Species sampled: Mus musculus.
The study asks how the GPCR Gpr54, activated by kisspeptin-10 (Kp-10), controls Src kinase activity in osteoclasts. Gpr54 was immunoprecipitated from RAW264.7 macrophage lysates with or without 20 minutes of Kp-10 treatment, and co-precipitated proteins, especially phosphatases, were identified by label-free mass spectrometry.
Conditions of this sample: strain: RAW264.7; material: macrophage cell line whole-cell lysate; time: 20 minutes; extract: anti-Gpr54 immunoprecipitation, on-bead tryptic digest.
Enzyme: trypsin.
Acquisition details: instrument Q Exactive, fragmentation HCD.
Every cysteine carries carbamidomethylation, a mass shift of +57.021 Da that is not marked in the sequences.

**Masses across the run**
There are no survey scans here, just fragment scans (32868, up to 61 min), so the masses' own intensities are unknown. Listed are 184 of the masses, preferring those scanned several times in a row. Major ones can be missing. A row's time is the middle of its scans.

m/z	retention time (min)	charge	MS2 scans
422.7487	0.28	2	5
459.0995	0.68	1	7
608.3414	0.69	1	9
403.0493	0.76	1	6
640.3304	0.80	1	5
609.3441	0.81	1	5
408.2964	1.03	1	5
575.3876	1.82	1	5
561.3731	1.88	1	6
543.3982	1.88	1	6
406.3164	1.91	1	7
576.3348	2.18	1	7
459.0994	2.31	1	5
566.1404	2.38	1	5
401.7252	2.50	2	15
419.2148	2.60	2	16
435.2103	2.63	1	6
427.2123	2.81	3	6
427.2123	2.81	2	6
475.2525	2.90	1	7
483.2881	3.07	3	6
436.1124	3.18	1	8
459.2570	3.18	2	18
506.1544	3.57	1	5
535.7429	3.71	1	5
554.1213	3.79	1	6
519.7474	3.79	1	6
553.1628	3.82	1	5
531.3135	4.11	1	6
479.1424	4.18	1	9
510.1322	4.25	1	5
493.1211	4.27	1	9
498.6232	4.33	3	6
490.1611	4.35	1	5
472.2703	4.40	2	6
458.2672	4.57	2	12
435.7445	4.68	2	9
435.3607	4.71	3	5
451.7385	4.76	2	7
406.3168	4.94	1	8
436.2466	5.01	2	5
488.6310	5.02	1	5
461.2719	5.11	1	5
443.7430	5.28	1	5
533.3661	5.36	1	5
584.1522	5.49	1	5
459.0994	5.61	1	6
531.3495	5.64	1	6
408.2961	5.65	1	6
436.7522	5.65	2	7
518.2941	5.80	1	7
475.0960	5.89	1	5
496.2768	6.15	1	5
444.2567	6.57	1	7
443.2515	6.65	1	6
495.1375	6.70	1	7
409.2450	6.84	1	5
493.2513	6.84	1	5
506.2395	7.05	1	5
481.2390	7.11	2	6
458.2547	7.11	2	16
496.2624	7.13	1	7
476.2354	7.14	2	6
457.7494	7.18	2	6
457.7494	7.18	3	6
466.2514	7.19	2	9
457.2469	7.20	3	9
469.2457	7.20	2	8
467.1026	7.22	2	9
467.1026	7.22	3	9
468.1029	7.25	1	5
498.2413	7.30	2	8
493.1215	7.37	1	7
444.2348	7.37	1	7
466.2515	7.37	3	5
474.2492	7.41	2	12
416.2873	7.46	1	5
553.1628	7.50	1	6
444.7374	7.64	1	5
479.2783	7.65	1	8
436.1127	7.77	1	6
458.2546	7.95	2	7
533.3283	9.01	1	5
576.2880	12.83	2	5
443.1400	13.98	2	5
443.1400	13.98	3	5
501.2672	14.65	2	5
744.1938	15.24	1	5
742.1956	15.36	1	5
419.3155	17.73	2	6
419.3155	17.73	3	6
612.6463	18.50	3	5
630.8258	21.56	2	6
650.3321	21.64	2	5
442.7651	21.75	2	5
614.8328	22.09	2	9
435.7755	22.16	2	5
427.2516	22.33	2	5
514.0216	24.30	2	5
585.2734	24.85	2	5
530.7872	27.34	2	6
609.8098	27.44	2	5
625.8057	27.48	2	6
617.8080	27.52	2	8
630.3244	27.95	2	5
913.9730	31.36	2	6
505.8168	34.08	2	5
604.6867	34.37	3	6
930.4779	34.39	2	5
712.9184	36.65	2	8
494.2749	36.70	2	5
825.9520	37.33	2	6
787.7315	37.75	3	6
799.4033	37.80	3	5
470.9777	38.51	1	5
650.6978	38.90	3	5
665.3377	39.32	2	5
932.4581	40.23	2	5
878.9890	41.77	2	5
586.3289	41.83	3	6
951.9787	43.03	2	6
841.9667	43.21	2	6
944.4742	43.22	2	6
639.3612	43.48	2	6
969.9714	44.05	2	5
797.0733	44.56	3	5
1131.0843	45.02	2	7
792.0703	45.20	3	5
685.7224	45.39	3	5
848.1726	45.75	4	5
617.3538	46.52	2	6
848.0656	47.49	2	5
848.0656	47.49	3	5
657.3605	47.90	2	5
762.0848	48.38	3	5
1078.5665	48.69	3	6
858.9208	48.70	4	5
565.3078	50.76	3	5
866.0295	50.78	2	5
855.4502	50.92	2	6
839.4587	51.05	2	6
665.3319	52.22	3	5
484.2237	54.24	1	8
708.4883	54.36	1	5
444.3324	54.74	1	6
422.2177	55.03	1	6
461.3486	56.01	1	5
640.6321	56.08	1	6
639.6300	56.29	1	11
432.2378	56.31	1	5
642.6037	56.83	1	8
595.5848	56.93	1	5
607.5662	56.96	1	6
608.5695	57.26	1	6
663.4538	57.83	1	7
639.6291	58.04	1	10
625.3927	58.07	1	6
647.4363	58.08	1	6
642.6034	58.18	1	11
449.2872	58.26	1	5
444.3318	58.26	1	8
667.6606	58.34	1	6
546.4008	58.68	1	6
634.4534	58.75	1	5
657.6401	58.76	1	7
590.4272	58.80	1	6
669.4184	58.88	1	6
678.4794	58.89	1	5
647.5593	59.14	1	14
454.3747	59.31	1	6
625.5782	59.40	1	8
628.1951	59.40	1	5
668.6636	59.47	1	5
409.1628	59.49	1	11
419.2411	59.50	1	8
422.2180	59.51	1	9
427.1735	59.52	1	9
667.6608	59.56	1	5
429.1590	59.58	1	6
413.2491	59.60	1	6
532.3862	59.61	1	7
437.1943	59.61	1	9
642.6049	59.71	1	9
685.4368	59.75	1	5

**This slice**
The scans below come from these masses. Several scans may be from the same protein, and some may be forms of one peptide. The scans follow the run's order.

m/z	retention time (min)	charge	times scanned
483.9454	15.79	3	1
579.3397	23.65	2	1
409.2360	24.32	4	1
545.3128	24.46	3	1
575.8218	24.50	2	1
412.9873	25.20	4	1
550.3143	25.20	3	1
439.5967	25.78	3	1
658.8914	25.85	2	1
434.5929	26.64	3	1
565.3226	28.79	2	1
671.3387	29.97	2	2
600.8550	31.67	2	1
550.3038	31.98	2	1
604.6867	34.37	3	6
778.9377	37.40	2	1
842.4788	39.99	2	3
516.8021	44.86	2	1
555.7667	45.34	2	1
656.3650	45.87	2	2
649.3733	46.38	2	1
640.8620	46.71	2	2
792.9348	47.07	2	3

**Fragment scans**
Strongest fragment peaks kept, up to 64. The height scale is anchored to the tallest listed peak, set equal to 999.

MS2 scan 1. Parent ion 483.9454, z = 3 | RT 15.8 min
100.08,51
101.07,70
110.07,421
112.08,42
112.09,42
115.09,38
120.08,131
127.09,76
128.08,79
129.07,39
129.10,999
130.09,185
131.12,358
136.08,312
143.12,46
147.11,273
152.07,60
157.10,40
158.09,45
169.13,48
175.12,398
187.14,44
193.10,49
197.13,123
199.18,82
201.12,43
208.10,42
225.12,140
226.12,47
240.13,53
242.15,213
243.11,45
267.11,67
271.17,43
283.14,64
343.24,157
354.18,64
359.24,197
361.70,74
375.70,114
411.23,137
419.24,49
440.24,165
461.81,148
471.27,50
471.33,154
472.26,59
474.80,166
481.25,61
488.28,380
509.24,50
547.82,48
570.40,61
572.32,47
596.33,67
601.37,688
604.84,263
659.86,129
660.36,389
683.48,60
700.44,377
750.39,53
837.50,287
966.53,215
Likeliest peptide: LQNKEHVIEALR - 99%
Fragment assignments: [(601.37, "y5"), (110.07, "imm(H)"), (175.12, "y1"), (660.36, "y11-NH3^2"), (488.28, "y4"), (700.44, "y6"), (837.50, "y7"), (604.84, "y10^2"), (966.53, "y8"), (242.15, "b2"), (359.24, "y3"), (225.12, "b2-NH3"), (659.86, "y11-H2O^2"), (375.70, "b6^2"), (101.07, "imm(Q)"), (267.11, "int EH"), (596.33, "y10-NH3^2"), (750.39, "b6"), (509.24, "int NKEH"), (419.24, "y7^2"), (547.82, "y9^2"), (158.09, "y1-NH3"), (243.11, "int QN"), (271.17, "y2-NH3"), (112.09, "imm(R-NH3)")]

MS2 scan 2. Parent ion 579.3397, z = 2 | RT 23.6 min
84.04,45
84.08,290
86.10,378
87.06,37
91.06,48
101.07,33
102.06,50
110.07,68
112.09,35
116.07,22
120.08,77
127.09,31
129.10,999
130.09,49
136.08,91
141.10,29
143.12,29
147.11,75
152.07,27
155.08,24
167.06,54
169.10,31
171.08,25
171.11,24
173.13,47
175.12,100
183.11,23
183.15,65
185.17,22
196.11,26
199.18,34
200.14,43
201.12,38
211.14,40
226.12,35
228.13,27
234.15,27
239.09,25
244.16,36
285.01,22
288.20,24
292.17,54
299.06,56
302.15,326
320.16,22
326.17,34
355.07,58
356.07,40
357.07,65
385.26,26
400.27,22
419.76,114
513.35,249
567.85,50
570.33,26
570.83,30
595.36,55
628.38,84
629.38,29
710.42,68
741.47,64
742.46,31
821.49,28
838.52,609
Likeliest peptide: [Formyl]-YKPLDLRPK - 65%; else YK[Formyl]PLDLRPK - 15%
Too few site-determining ions to place the modification firmly.
Fragment assignments, assuming the first: [(129.10, "y1-H2O"), (838.52, "y7"), (86.10, "imm(L/I)"), (302.15, "b2-H2O"), (84.08, "imm(K-NH3)"), (513.35, "y4"), (419.76, "y7^2"), (136.08, "imm(Y)"), (628.38, "y5"), (147.11, "y1"), (183.15, "int PL-CO"), (595.36, "int PLDLR"), (292.17, "a2"), (130.09, "y1-NH3"), (211.14, "int PL"), (244.16, "y2"), (112.09, "imm(R-NH3)"), (326.17, "int PLD"), (570.83, "precursor-NH3^2"), (821.49, "y7-NH3"), (570.33, "precursor-H2O^2"), (400.27, "y3"), (320.16, "b2")]

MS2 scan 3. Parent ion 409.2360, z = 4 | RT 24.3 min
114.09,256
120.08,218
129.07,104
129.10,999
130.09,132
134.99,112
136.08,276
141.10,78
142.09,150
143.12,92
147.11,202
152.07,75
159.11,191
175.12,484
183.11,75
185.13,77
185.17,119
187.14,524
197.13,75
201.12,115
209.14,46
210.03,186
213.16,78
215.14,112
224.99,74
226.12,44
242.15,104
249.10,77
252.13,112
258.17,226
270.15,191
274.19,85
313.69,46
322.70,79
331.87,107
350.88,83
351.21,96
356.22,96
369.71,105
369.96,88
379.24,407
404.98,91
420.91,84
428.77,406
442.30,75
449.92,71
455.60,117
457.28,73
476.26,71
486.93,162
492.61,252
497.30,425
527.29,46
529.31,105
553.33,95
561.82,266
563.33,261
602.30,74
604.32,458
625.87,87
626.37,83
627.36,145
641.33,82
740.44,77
Likeliest peptide: [Formyl]-LQNKEHVIEALRR - 85%
Fragment assignments: [(175.12, "y1"), (497.30, "y8^2"), (379.24, "y6^2"), (428.77, "y7^2"), (561.82, "y9^2"), (114.09, "a1"), (258.17, "y4^2"), (270.15, "b2"), (142.09, "b1"), (627.36, "y5-NH3"), (455.60, "y11^3"), (252.13, "b2-H2O"), (331.87, "y8^3"), (242.15, "a2"), (404.98, "precursor-NH3^4"), (625.87, "y10^2"), (641.33, "b5"), (322.70, "y5^2"), (740.44, "y6-NH3"), (313.69, "y5-H2O^2")]

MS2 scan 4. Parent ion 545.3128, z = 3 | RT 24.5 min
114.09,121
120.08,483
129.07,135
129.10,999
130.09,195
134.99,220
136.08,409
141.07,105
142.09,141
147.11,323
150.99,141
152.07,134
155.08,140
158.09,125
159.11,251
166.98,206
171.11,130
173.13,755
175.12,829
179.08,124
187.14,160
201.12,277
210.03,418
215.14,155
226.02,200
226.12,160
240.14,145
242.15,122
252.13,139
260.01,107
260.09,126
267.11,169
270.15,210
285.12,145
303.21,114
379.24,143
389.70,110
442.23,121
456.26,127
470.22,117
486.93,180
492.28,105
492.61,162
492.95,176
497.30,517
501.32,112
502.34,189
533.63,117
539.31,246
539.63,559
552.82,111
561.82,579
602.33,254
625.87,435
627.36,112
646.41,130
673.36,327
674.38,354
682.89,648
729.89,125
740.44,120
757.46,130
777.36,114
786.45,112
The same neutral mass as scan 3, at another charge and at about the same time. Shared peaks include that scan's b1, b2, y1, y6^2, y8^2, y9^2 and y10^2.
Likeliest peptide: [Formyl]-LQNKEHVIEALRR - 85%
Fragment assignments: [(175.12, "y1"), (682.89, "y11^2"), (561.82, "y9^2"), (539.63, "precursor-NH3^3"), (497.30, "y8^2"), (625.87, "y10^2"), (674.38, "y11-NH3^2"), (539.31, "precursor-H2O^3"), (270.15, "b2"), (379.24, "y6^2"), (142.09, "b1"), (252.13, "b2-H2O"), (158.09, "y1-NH3"), (242.15, "a2"), (114.09, "a1"), (740.44, "y6-NH3"), (627.36, "y5-NH3"), (552.82, "y9-H2O^2"), (389.70, "b6^2")]

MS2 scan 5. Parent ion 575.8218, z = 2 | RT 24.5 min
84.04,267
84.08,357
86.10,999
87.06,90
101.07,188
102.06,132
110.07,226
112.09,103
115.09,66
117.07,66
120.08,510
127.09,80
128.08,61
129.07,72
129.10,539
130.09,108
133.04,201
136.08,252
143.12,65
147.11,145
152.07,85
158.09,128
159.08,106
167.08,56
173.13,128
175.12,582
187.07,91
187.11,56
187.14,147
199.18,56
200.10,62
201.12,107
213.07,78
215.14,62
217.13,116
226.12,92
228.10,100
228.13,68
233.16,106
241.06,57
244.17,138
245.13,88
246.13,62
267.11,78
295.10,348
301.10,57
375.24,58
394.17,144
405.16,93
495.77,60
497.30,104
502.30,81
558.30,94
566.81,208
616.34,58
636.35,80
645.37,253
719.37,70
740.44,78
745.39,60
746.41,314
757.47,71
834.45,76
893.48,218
Likeliest peptide: [Formyl]-EHVIEALRR - 70%
Fragment assignments: [(86.10, "imm(L/I)"), (175.12, "y1"), (295.10, "b2"), (84.04, "imm(E-H2O)"), (110.07, "imm(H)"), (566.81, "precursor-H2O^2"), (394.17, "b3"), (102.06, "imm(E)"), (158.09, "y1-NH3"), (497.30, "y8^2"), (112.09, "imm(R-NH3)"), (245.13, "b4-H2O^2"), (267.11, "a2"), (740.44, "y6-NH3"), (757.47, "y6")]

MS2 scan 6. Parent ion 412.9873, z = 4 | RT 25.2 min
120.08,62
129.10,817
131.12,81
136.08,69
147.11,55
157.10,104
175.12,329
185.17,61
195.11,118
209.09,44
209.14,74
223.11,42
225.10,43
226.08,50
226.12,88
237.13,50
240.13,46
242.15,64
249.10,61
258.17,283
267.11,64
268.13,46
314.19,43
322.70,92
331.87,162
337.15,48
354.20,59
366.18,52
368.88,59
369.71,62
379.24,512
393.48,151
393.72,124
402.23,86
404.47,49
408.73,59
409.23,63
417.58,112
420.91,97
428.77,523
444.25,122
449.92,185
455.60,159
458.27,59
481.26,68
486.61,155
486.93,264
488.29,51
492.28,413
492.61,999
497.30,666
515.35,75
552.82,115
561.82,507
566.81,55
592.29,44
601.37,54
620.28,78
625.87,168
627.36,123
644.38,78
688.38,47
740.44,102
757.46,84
Relative to scan 4, the neutral mass is about 15.00 Da heavier. The peaks in common include scan 4's y1, y6^2, y8^2, y9^2 and y10^2.
Likeliest peptide: [Carbamyl]-LQNKEHVIEALRR - 80%
Fragment assignments: [(129.10, "a1"), (497.30, "y8^2"), (428.77, "y7^2"), (379.24, "y6^2"), (561.82, "y9^2"), (492.28, "b12^3"), (175.12, "y1"), (258.17, "y4^2"), (625.87, "y10^2"), (331.87, "y8^3"), (455.60, "y11^3"), (627.36, "y5-NH3"), (552.82, "y9-H2O^2"), (417.58, "y10^3"), (157.10, "b1"), (740.44, "y6-NH3"), (322.70, "y5^2"), (757.46, "y6"), (644.38, "y5"), (515.35, "y4"), (209.14, "int HV-CO"), (267.11, "int EH"), (249.10, "int EH-H2O"), (408.73, "precursor-NH3^4"), (366.18, "int EHV"), (237.13, "int HV"), (268.13, "b2-NH3"), (314.19, "y2-NH3")]

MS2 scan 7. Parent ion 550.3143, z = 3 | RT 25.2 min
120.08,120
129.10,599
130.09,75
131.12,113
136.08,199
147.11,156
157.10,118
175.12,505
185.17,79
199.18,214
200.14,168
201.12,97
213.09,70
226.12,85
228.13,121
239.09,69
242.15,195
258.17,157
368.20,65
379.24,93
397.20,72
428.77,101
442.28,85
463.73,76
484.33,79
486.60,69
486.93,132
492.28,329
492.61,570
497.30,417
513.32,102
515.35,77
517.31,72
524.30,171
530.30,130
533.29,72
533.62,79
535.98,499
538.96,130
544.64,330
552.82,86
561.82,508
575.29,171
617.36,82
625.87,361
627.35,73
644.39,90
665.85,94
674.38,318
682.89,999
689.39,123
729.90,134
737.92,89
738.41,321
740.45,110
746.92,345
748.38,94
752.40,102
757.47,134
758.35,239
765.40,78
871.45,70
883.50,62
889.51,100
Relative to scan 4, this peptide measures about 15.00 Da heavier. The peaks in common include that scan's y1, y6^2, y8^2, y9^2, y10^2 and y11^2. Shifted by that mass, divided by the ion's charge: that scan's b6^2 to 397.20.
Likeliest peptide: [Carbamyl]-LQNKEHVIEALRR - 90%
Fragment assignments: [(682.89, "y11^2"), (129.10, "a1"), (561.82, "y9^2"), (175.12, "y1"), (497.30, "y8^2"), (625.87, "y10^2"), (746.92, "y12^2"), (544.64, "precursor-NH3^3"), (738.41, "y12-NH3^2"), (674.38, "y11-NH3^2"), (258.17, "y4^2"), (757.47, "y6"), (157.10, "b1"), (740.45, "y6-NH3"), (428.77, "y7^2"), (379.24, "y6^2"), (644.39, "y5"), (552.82, "y9-H2O^2"), (515.35, "y4"), (627.35, "y5-NH3"), (397.20, "b6^2")]

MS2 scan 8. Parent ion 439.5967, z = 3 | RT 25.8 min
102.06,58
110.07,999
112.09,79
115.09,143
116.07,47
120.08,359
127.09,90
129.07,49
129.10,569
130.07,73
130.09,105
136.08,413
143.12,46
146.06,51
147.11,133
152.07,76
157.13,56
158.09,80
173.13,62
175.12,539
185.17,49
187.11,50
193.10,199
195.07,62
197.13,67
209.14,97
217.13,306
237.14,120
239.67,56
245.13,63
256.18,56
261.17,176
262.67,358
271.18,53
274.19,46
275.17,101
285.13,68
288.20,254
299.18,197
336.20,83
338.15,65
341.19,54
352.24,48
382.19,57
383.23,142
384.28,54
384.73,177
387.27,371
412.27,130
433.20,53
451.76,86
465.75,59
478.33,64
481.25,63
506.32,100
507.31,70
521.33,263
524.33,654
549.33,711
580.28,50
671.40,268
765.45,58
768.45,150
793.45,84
Likeliest peptide: [Carbamyl]-VRLHPFHVIR - 80%
Fragment assignments: [(110.07, "imm(H)"), (549.33, "b4"), (524.33, "y4"), (175.12, "y1"), (387.27, "y3"), (120.08, "imm(F)"), (262.67, "y4^2"), (217.13, "int PF-CO"), (671.40, "y5"), (521.33, "a4"), (288.20, "y2"), (299.18, "b2"), (384.73, "y6^2"), (768.45, "y6"), (115.09, "a1"), (412.27, "b3"), (237.14, "int HV"), (275.17, "b4^2"), (506.32, "y4-H2O"), (209.14, "int HV-CO"), (793.45, "b6"), (336.20, "y5^2"), (158.09, "y1-NH3"), (112.09, "imm(R-NH3)"), (507.31, "y4-NH3"), (285.13, "int FH"), (481.25, "int PFHV"), (245.13, "int PF"), (465.75, "b7^2"), (765.45, "a6"), (382.19, "int HPF"), (384.28, "a3"), (271.18, "y2-NH3")]

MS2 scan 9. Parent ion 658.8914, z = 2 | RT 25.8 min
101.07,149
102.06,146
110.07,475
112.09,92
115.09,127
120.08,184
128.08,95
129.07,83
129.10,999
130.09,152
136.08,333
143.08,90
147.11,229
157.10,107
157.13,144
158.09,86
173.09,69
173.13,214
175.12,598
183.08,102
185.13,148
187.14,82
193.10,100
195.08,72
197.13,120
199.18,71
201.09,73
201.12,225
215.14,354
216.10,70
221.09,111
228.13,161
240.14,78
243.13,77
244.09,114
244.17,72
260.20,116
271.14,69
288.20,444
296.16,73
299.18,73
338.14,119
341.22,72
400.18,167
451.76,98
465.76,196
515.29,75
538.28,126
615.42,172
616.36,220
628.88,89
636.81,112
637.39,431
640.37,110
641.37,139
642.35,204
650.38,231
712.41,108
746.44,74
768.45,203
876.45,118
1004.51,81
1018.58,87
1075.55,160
Likeliest peptide: [Carbamyl]-VRLHPFHVIR - 75%
Fragment assignments: [(175.12, "y1"), (110.07, "imm(H)"), (288.20, "y2"), (650.38, "precursor-NH3^2"), (768.45, "y6"), (465.76, "b7^2"), (120.08, "imm(F)"), (115.09, "a1"), (112.09, "imm(R-NH3)"), (143.08, "b1"), (1018.58, "y8"), (158.09, "y1-NH3"), (515.29, "b8^2"), (299.18, "b2")]

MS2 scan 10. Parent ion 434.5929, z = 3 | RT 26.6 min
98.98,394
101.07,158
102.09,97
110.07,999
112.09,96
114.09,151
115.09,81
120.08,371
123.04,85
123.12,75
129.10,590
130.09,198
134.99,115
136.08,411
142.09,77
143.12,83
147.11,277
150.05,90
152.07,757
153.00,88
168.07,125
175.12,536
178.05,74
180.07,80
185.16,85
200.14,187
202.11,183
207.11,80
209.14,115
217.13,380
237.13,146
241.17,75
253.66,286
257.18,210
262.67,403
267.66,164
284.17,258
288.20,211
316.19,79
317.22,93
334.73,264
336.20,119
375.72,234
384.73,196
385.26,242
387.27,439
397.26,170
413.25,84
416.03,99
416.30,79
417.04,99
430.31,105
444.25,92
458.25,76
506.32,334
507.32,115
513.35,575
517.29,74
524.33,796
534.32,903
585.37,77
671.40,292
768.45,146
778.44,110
Likeliest peptide: [Formyl]-VRLHPFHVIR - 70%
Fragment assignments: [(110.07, "imm(H)"), (534.32, "b4"), (524.33, "y4"), (175.12, "y1"), (387.27, "y3"), (262.67, "y4^2"), (120.08, "imm(F)"), (506.32, "y4-H2O"), (671.40, "y5"), (284.17, "b2"), (288.20, "y2"), (384.73, "y6^2"), (397.26, "b3"), (267.66, "b4^2"), (237.13, "int HV"), (768.45, "y6"), (336.20, "y5^2"), (209.14, "int HV-CO"), (778.44, "b6"), (112.09, "imm(R-NH3)"), (316.19, "b5^2"), (458.25, "b7^2"), (517.29, "b4-NH3")]

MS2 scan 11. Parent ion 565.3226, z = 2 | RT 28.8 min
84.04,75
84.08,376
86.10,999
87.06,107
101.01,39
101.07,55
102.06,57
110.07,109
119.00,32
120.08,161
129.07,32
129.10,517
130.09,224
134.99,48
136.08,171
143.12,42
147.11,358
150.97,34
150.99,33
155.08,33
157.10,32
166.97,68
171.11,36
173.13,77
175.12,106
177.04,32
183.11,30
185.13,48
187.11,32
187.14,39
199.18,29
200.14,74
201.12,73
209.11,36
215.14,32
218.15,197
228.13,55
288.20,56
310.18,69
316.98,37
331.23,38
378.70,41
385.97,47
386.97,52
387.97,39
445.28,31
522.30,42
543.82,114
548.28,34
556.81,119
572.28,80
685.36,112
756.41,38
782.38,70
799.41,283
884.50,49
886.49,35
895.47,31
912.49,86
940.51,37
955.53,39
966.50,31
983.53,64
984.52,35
Likeliest peptide: [Carbamyl]-SGRDLINLAK - 55%
Fragment assignments: [(86.10, "imm(L/I)"), (129.10, "y1-H2O"), (84.08, "imm(K-NH3)"), (147.11, "y1"), (799.41, "b7"), (130.09, "y1-NH3"), (218.15, "y2"), (556.81, "precursor-NH3^2"), (685.36, "b6"), (87.06, "imm(N)"), (912.49, "b8"), (572.28, "b5"), (200.14, "y2-H2O"), (201.12, "y2-NH3"), (782.38, "b7-NH3"), (983.53, "b9"), (228.13, "int IN"), (185.13, "int LA"), (955.53, "a9"), (331.23, "y3"), (895.47, "b8-NH3"), (445.28, "y4"), (966.50, "b9-NH3")]

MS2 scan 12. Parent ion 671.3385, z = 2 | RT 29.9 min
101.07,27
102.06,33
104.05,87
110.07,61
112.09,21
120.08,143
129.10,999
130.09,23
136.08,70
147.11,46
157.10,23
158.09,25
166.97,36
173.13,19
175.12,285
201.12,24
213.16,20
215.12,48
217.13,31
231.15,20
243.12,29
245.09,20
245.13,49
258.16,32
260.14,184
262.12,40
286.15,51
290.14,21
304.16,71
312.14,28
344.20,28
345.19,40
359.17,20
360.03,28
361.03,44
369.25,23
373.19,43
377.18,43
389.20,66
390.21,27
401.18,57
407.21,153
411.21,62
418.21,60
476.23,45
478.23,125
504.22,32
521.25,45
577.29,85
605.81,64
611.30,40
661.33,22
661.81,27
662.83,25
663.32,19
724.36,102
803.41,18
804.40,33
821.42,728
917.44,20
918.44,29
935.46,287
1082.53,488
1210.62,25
Likeliest peptide: MKFNPFVTSDR - 99%
Fragment assignments: [(821.42, "y7"), (1082.53, "y9"), (935.46, "y8"), (175.12, "y1"), (260.14, "b2"), (407.21, "b3"), (120.08, "imm(F)"), (478.23, "y4"), (724.36, "y6"), (104.05, "imm(M)"), (577.29, "y5"), (389.20, "b3-H2O"), (605.81, "y10^2"), (411.21, "y7^2"), (245.13, "int PF"), (521.25, "b4"), (377.18, "y3"), (262.12, "int FN"), (804.40, "y7-NH3"), (504.22, "b4-NH3"), (217.13, "int PF-CO"), (918.44, "y8-NH3"), (243.12, "b2-NH3"), (344.20, "int PFV"), (390.21, "int KFN"), (1210.62, "y10"), (662.83, "precursor-NH3^2"), (158.09, "y1-NH3"), (201.12, "int VT"), (290.14, "y2"), (112.09, "imm(R-NH3)"), (359.17, "y3-H2O"), (917.44, "y8-H2O"), (173.13, "int VT-CO"), (803.41, "y7-H2O")]

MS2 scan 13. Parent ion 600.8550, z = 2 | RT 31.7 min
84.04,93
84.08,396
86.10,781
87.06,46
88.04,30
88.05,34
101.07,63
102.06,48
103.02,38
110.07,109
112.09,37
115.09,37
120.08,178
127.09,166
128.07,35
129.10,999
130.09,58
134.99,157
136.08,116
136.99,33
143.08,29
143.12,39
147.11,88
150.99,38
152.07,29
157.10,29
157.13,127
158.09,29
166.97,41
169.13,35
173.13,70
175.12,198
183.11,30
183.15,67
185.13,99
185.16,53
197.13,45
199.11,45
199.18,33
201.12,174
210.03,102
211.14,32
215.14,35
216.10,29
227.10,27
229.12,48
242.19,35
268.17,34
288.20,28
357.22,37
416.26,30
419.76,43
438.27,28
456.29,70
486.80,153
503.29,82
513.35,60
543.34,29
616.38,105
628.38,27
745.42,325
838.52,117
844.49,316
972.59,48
Likeliest peptide: DLKVELSQLR - 99%
Fragment assignments: [(86.10, "imm(L/I)"), (84.08, "imm(K-NH3)"), (745.42, "y6"), (844.49, "y7"), (175.12, "y1"), (201.12, "a2"), (486.80, "y8^2"), (616.38, "y5"), (84.04, "imm(E-H2O)"), (503.29, "y4"), (456.29, "b4"), (101.07, "imm(Q)"), (972.59, "y8"), (229.12, "b2"), (102.06, "imm(E)"), (357.22, "b3"), (112.09, "imm(R-NH3)"), (88.04, "a1"), (416.26, "y3"), (158.09, "y1-NH3"), (543.34, "y9^2"), (288.20, "y2"), (438.27, "b4-H2O")]

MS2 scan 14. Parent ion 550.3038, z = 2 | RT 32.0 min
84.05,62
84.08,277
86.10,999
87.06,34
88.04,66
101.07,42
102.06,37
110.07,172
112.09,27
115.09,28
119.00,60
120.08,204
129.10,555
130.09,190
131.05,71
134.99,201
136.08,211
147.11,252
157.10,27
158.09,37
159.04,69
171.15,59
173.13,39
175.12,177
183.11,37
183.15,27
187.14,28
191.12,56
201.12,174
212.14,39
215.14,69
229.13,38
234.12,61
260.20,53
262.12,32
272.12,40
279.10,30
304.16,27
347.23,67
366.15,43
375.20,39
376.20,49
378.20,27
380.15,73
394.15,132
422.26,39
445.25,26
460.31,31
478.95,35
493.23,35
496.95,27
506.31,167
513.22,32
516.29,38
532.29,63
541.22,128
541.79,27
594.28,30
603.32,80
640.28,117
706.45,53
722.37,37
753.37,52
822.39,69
Likeliest peptide: [Formyl]-NGGHFVISIK - 85%
Fragment assignments: [(86.10, "imm(L/I)"), (129.10, "y1-H2O"), (84.08, "imm(K-NH3)"), (147.11, "y1"), (120.08, "imm(F)"), (130.09, "y1-NH3"), (201.12, "int IS"), (110.07, "imm(H)"), (394.15, "b4"), (541.22, "b5"), (640.28, "b6"), (822.39, "b8-H2O"), (347.23, "y3"), (706.45, "y6"), (260.20, "y2"), (753.37, "b7"), (366.15, "a4"), (422.26, "y7^2"), (173.13, "int IS-CO"), (183.11, "int IS-H2O"), (87.06, "imm(N)"), (513.22, "a5"), (460.31, "y4"), (541.79, "precursor-NH3^2")]

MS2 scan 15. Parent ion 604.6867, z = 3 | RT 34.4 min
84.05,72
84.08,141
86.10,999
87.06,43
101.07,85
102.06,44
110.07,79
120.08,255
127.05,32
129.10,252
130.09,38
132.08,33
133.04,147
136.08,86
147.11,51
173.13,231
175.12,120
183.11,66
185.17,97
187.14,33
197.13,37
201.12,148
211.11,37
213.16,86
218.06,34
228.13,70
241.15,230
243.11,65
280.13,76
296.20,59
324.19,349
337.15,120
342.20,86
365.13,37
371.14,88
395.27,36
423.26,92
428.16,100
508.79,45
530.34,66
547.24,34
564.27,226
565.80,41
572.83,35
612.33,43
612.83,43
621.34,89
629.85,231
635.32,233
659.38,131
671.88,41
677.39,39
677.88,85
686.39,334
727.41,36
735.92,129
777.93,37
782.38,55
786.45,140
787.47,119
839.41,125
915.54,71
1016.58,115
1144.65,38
Likeliest peptide: [Formyl]-VLTVINQTQKENLRK - 80%
Fragment assignments: [(86.10, "imm(L/I)"), (324.19, "b3-H2O"), (686.39, "y11^2"), (129.10, "y1-H2O"), (173.13, "int TV-CO"), (629.85, "y10^2"), (241.15, "b2"), (201.12, "int TV"), (84.08, "imm(K-NH3)"), (786.45, "y13^2"), (659.38, "y5"), (735.92, "y12^2"), (787.47, "y6"), (1016.58, "y8"), (423.26, "b4-H2O"), (621.34, "y10-NH3^2"), (342.20, "b3"), (213.16, "a2"), (101.07, "imm(Q)"), (677.88, "y11-NH3^2"), (84.05, "imm(E-H2O)"), (915.54, "y7"), (228.13, "int IN"), (183.11, "int TV-H2O"), (530.34, "y4"), (243.11, "int NQ"), (147.11, "y1"), (508.79, "y8^2"), (102.06, "imm(E)"), (87.06, "imm(N)"), (677.39, "y11-H2O^2"), (1144.65, "y9"), (130.09, "y1-NH3"), (777.93, "y13-NH3^2"), (727.41, "y12-NH3^2"), (572.83, "y9^2")]

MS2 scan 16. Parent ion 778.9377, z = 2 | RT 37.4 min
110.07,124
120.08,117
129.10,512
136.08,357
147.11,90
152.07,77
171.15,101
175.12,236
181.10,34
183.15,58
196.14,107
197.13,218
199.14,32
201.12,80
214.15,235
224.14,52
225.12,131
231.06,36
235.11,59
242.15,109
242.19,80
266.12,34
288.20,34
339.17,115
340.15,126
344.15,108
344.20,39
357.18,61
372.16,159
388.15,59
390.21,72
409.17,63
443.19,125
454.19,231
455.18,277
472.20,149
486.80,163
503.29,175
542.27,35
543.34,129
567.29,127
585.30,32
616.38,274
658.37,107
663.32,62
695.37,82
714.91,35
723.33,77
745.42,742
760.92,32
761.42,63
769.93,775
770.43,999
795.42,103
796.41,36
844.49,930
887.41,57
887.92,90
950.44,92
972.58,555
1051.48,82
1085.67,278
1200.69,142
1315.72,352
Relative to scan 13, this peptide measures about 356.17 Da heavier. Recurring here: scan 13's y2, y4, y5, y6, y7, y8, y8^2 and y9^2.
Likeliest peptide: QLDDLKVELSQLR - 99%
Fragment assignments: [(770.43, "precursor-NH3^2"), (844.49, "y7"), (769.93, "precursor-H2O^2"), (745.42, "y6"), (972.58, "y8"), (1315.72, "y11"), (1085.67, "y9"), (455.18, "b4-NH3"), (616.38, "y5"), (175.12, "y1"), (214.15, "a2"), (454.19, "b4-H2O"), (503.29, "y4"), (486.80, "y8^2"), (472.20, "b4"), (1200.69, "y10"), (225.12, "b2-NH3"), (543.34, "y9^2"), (340.15, "b3-NH3"), (339.17, "b3-H2O"), (242.15, "b2"), (795.42, "b7-NH3"), (695.37, "b6-H2O"), (242.19, "int LK"), (201.12, "int LS"), (357.18, "b3"), (224.14, "b2-H2O"), (231.06, "int DD"), (714.91, "y12^2"), (288.20, "y2")]

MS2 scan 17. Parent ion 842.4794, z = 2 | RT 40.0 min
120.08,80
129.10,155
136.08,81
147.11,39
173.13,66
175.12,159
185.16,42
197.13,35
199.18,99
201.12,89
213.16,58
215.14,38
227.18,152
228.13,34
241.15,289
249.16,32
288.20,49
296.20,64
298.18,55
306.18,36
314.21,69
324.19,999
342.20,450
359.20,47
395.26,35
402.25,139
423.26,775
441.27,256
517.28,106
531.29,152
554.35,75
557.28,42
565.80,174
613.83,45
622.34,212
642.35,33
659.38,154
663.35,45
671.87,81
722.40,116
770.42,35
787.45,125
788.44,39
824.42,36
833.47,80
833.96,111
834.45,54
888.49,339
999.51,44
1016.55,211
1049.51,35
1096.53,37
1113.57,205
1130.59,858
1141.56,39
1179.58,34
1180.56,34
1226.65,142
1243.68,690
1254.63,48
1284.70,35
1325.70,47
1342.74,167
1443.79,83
Likeliest peptide: [Formyl]-VLTVINQTQKENLR - 90%
Fragment assignments: [(324.19, "b3-H2O"), (1130.59, "y9"), (423.26, "b4-H2O"), (1243.68, "y10"), (342.20, "b3"), (888.49, "y7"), (241.15, "b2"), (441.27, "b4"), (622.34, "y10^2"), (1016.55, "y8"), (1113.57, "y9-NH3"), (565.80, "y9^2"), (1342.74, "y11"), (175.12, "y1"), (659.38, "y5"), (531.29, "y4"), (1226.65, "y10-NH3"), (402.25, "y3"), (787.45, "y6"), (722.40, "y12^2"), (833.96, "precursor-NH3^2"), (201.12, "int TV"), (1443.79, "y12"), (671.87, "y11^2"), (833.47, "precursor-H2O^2"), (554.35, "b5"), (314.21, "a3"), (173.13, "int TV-CO"), (213.16, "a2"), (288.20, "y2"), (613.83, "y10-NH3^2"), (557.28, "y9-NH3^2"), (215.14, "int LT"), (770.42, "y6-NH3"), (197.13, "int LT-H2O"), (228.13, "int IN")]

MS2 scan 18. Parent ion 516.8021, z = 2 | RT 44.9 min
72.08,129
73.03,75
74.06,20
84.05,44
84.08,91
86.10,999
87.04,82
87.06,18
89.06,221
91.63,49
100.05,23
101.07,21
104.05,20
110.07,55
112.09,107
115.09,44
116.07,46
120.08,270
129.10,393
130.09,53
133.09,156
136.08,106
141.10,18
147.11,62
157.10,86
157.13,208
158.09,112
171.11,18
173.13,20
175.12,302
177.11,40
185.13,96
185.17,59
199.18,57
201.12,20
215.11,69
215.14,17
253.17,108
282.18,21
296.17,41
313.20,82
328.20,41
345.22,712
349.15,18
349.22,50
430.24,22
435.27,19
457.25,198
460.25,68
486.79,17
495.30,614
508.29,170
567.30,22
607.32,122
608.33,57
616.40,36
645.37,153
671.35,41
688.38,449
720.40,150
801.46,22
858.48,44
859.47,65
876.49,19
Likeliest peptide: [Carbamyl]-IRIFDLGR - 85%
Fragment assignments: [(86.10, "imm(L/I)"), (345.22, "y3"), (688.38, "b5"), (129.10, "a1"), (175.12, "y1"), (120.08, "imm(F)"), (508.29, "precursor-NH3^2"), (720.40, "y6"), (607.32, "y5"), (158.09, "y1-NH3"), (112.09, "imm(R-NH3)"), (157.10, "b1"), (313.20, "b2"), (215.11, "y2-NH3"), (460.25, "y4"), (859.47, "y7-NH3"), (858.48, "b7"), (671.35, "b5-NH3"), (328.20, "y3-NH3"), (296.17, "b2-NH3"), (430.24, "y7-NH3^2"), (801.46, "b6"), (171.11, "int LG")]

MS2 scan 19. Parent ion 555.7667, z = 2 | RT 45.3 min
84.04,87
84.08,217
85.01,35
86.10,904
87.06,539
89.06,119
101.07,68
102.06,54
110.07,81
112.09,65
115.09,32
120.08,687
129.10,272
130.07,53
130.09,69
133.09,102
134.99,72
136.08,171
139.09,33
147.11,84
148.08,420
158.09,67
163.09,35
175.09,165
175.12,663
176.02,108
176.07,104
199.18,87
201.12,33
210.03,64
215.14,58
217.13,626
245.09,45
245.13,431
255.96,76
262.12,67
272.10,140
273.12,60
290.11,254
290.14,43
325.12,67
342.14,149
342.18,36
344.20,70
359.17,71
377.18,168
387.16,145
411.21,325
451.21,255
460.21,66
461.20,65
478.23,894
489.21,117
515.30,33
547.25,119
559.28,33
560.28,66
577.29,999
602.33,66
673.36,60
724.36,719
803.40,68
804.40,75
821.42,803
Against scan 12, this peptide measures about 231.14 Da lighter. Recurring here: that scan's y1, y2, y3, y4, y5, y6, y7 and y7^2. Moved by the same mass: that scan's b3 to 176.07 (b1 here), b4 to 290.11 (b2 here).
Likeliest peptide: [Formyl]-FNPFVTSDR - 90%
Fragment assignments: [(577.29, "y5"), (478.23, "y4"), (821.42, "y7"), (724.36, "y6"), (120.08, "imm(F)"), (175.12, "y1"), (217.13, "int PF-CO"), (87.06, "imm(N)"), (245.13, "int PF"), (148.08, "a1"), (411.21, "y7^2"), (290.11, "b2"), (377.18, "y3"), (387.16, "b3"), (272.10, "b2-H2O"), (547.25, "precursor-NH3^2"), (176.07, "b1"), (359.17, "a3"), (344.20, "int PFV"), (803.40, "y7-H2O"), (158.09, "y1-NH3"), (262.12, "a2"), (460.21, "y4-H2O"), (112.09, "imm(R-NH3)"), (273.12, "y2-NH3"), (290.14, "y2"), (201.12, "int VT"), (559.28, "y5-H2O")]

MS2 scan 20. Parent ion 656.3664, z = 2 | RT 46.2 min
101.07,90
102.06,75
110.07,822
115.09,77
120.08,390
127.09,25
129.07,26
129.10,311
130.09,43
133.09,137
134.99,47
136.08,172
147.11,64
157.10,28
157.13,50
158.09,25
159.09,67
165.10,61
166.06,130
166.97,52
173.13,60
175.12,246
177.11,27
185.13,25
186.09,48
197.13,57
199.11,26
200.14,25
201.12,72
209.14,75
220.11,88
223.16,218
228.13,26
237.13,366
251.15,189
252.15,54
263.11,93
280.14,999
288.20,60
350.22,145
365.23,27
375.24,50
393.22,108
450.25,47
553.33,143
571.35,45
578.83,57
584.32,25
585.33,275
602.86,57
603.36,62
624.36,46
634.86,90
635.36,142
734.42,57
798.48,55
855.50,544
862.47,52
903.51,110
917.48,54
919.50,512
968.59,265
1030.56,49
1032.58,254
Likeliest peptide: [Carbamyl]-VHIGQVIM[Oxidation]SIR - 90%
Fragment assignments: [(280.14, "b2"), (110.07, "imm(H)"), (855.50, "y8-CH4SO"), (919.50, "y8"), (585.33, "y10^2"), (968.59, "y9-CH4SO"), (1032.58, "y9"), (175.12, "y1"), (223.16, "int HI-CO"), (251.15, "int HI"), (553.33, "y10-CH4SO^2"), (635.36, "y5"), (393.22, "b3"), (101.07, "imm(Q)"), (115.09, "a1"), (201.12, "int SI"), (288.20, "y2"), (173.13, "int SI-CO"), (734.42, "y6"), (252.15, "a2"), (375.24, "y3"), (186.09, "int GQ"), (450.25, "b4"), (624.36, "precursor-CH4SO^2"), (571.35, "y5-CH4SO"), (365.23, "a3"), (228.13, "int QV"), (158.09, "y1-NH3"), (200.14, "int QV-CO")]

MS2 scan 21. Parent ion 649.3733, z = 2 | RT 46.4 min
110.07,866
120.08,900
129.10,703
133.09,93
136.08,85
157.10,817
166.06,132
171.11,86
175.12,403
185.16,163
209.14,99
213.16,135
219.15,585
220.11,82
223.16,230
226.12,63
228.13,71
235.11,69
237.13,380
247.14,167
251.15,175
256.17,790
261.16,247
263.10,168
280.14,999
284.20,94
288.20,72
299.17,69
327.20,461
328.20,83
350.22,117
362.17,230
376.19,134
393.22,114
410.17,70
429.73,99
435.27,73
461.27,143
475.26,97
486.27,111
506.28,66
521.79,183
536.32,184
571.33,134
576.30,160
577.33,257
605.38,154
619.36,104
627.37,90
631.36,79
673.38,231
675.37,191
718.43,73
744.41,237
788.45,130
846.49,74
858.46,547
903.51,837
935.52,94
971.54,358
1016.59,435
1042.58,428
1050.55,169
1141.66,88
Likeliest peptide: [Carbamyl]-IVALNAHTFLR - 90%
Fragment assignments: [(120.08, "imm(F)"), (110.07, "imm(H)"), (157.10, "b1"), (256.17, "b2"), (129.10, "a1"), (858.46, "y7"), (327.20, "b3"), (1042.58, "y9"), (175.12, "y1"), (971.54, "y8"), (744.41, "y6"), (673.38, "y5"), (536.32, "y4"), (521.79, "y9^2"), (571.33, "y10^2"), (486.27, "y8^2"), (429.73, "y7^2"), (284.20, "int VAL"), (1141.66, "y10"), (171.11, "int VA"), (435.27, "y3"), (288.20, "y2"), (228.13, "int LN"), (299.17, "int ALN")]

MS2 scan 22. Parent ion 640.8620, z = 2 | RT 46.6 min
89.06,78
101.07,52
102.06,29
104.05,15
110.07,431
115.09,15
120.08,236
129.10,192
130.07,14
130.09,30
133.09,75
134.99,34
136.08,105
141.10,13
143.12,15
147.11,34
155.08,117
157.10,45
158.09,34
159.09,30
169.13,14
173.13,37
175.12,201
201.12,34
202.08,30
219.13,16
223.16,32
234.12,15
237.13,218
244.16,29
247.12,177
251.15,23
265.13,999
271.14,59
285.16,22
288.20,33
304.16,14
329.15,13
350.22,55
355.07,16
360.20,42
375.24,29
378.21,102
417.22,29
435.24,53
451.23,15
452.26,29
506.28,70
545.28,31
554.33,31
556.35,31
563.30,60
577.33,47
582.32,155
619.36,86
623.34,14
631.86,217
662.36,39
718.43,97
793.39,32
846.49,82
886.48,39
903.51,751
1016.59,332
Against scan 20, the neutral mass is about 31.01 Da lighter. Recurring here: scan 20's y1, y2 and y3.
Likeliest peptide: [Formyl]-VHIGQVIMSIR - 90%
Fragment assignments: [(265.13, "b2"), (903.51, "y8"), (110.07, "imm(H)"), (1016.59, "y9"), (237.13, "a2"), (631.86, "precursor-H2O^2"), (175.12, "y1"), (247.12, "b2-H2O"), (378.21, "b3"), (718.43, "y6"), (619.36, "y5"), (846.49, "y7"), (506.28, "y4"), (563.30, "b5"), (350.22, "a3"), (435.24, "b4"), (101.07, "imm(Q)"), (577.33, "y10^2"), (360.20, "b3-H2O"), (886.48, "y8-NH3"), (662.36, "b6"), (173.13, "int SI-CO"), (158.09, "y1-NH3"), (201.12, "int SI"), (288.20, "y2"), (223.16, "int HI-CO"), (545.28, "b5-H2O"), (375.24, "y3"), (417.22, "b4-H2O"), (452.26, "y8^2"), (251.15, "int HI"), (285.16, "int GQV"), (104.05, "imm(M)")]

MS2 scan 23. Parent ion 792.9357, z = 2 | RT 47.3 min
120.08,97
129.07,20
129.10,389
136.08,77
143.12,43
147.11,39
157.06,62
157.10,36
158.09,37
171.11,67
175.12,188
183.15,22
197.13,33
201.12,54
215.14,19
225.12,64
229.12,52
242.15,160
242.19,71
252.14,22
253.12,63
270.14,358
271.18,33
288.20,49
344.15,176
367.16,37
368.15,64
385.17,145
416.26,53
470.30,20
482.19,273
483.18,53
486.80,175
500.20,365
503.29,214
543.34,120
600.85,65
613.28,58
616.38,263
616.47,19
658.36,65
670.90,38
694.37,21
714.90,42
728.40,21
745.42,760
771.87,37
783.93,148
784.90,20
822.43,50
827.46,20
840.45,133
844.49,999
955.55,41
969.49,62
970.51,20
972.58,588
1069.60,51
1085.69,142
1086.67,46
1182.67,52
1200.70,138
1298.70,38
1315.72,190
Compared with scan 16, this peptide measures about 28.00 Da heavier. The peaks in common include that scan's y6, y7, y8, y8^2, y9^2, y10, y11 and y12^2. Shifted by that mass: scan 16's b2 to 270.14, b3 to 385.17, b4 to 500.20.
Likeliest peptide: [Formyl]-QLDDLKVELSQLR - 85%
Fragment assignments: [(844.49, "y7"), (745.42, "y6"), (972.58, "y8"), (500.20, "b4"), (270.14, "b2"), (482.19, "b4-H2O"), (616.38, "y5"), (503.29, "y4"), (1315.72, "y11"), (175.12, "y1"), (344.15, "int LDD"), (486.80, "y8^2"), (242.15, "a2"), (783.93, "precursor-H2O^2"), (385.17, "b3"), (1200.70, "y10"), (840.45, "b7"), (543.34, "y9^2"), (242.19, "int LK"), (658.36, "y11^2"), (600.85, "y10^2"), (368.15, "b3-NH3"), (253.12, "b2-NH3"), (157.06, "b1"), (969.49, "b8"), (613.28, "b5"), (201.12, "int LS"), (416.26, "y3"), (229.12, "int LD"), (288.20, "y2"), (714.90, "y12^2"), (955.55, "y8-NH3"), (1298.70, "y11-NH3"), (158.09, "y1-NH3"), (367.16, "b3-H2O"), (271.18, "y2-NH3"), (252.14, "b2-H2O"), (129.07, "a1"), (827.46, "y7-NH3"), (470.30, "int LKVE")]

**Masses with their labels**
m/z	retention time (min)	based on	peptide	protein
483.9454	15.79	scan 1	LQNKEHVIEALR	Rpl10 (or a close relative)
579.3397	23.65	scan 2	[Formyl]-YKPLDLRPK (site uncertain)	Rpl35
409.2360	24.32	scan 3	[Formyl]-LQNKEHVIEALRR	Rpl10 (or a close relative)
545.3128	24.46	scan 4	[Formyl]-LQNKEHVIEALRR	Rpl10 (or a close relative)
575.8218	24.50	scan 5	[Formyl]-EHVIEALRR (uncertain)	Rpl10 (or a close relative), if the peptide is right
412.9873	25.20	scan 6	[Carbamyl]-LQNKEHVIEALRR (uncertain)	Rpl10 (or a close relative), if the peptide is right
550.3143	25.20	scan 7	[Carbamyl]-LQNKEHVIEALRR	Rpl10 (or a close relative)
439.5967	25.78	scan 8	[Carbamyl]-VRLHPFHVIR (uncertain)	Rpl10 (or a close relative), if the peptide is right
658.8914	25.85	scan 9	[Carbamyl]-VRLHPFHVIR (uncertain)	Rpl10 (or a close relative), if the peptide is right
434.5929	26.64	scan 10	[Formyl]-VRLHPFHVIR (uncertain)	Rpl10 (or a close relative), if the peptide is right
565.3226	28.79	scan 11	[Carbamyl]-SGRDLINLAK (uncertain)	Fbl, if the peptide is right
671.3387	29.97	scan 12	MKFNPFVTSDR	Rpl26
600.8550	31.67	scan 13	DLKVELSQLR	Rpl35
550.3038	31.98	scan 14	[Formyl]-NGGHFVISIK	Fbl
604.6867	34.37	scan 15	[Formyl]-VLTVINQTQKENLRK (uncertain)	Rpl35, if the peptide is right
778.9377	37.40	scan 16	QLDDLKVELSQLR	Rpl35
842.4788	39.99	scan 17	[Formyl]-VLTVINQTQKENLR	Rpl35
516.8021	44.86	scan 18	[Carbamyl]-IRIFDLGR	Rpl10 (or a close relative)
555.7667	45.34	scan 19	[Formyl]-FNPFVTSDR	Rpl26
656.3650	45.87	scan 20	[Carbamyl]-VHIGQVIM[Oxidation]SIR	Rpl10 (or a close relative)
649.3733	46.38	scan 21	[Carbamyl]-IVALNAHTFLR	Fbl (or a close relative)
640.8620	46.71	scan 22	[Formyl]-VHIGQVIMSIR	Rpl10 (or a close relative)
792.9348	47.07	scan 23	[Formyl]-QLDDLKVELSQLR	Rpl35

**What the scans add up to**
- Scans 1, 3, 4, 7, 18, 20 and 22: 4 peptides of Large ribosomal subunit protein uL16 (Rpl10, Q6ZWV3). These scans cover residues 31-38, 129-139 and 142-154 of its 214 residues. Each could also come from a close relative. Scans 5, 6, 8, 9 and 10 may belong here too.
- Scans 2, 13, 16, 17 and 23: 4 peptides of Large ribosomal subunit protein uL29 (Rpl35, Q6ZWV7). These scans cover residues 20-32, 57-70 and 78-86 of its 123 residues. Scan 15 may belong here too.
- Scans 12 and 19: 2 peptides of Large ribosomal subunit protein uL24 (Rpl26, P61255). These scans cover residues 1-11 of its 145 residues.
- Scans 14 and 21: 2 peptides of rRNA 2'-O-methyltransferase fibrillarin (Fbl, P35550). These scans cover residues 251-271 of its 327 residues. 1 of the peptides could also come from a close relative. Scan 11 may belong here too.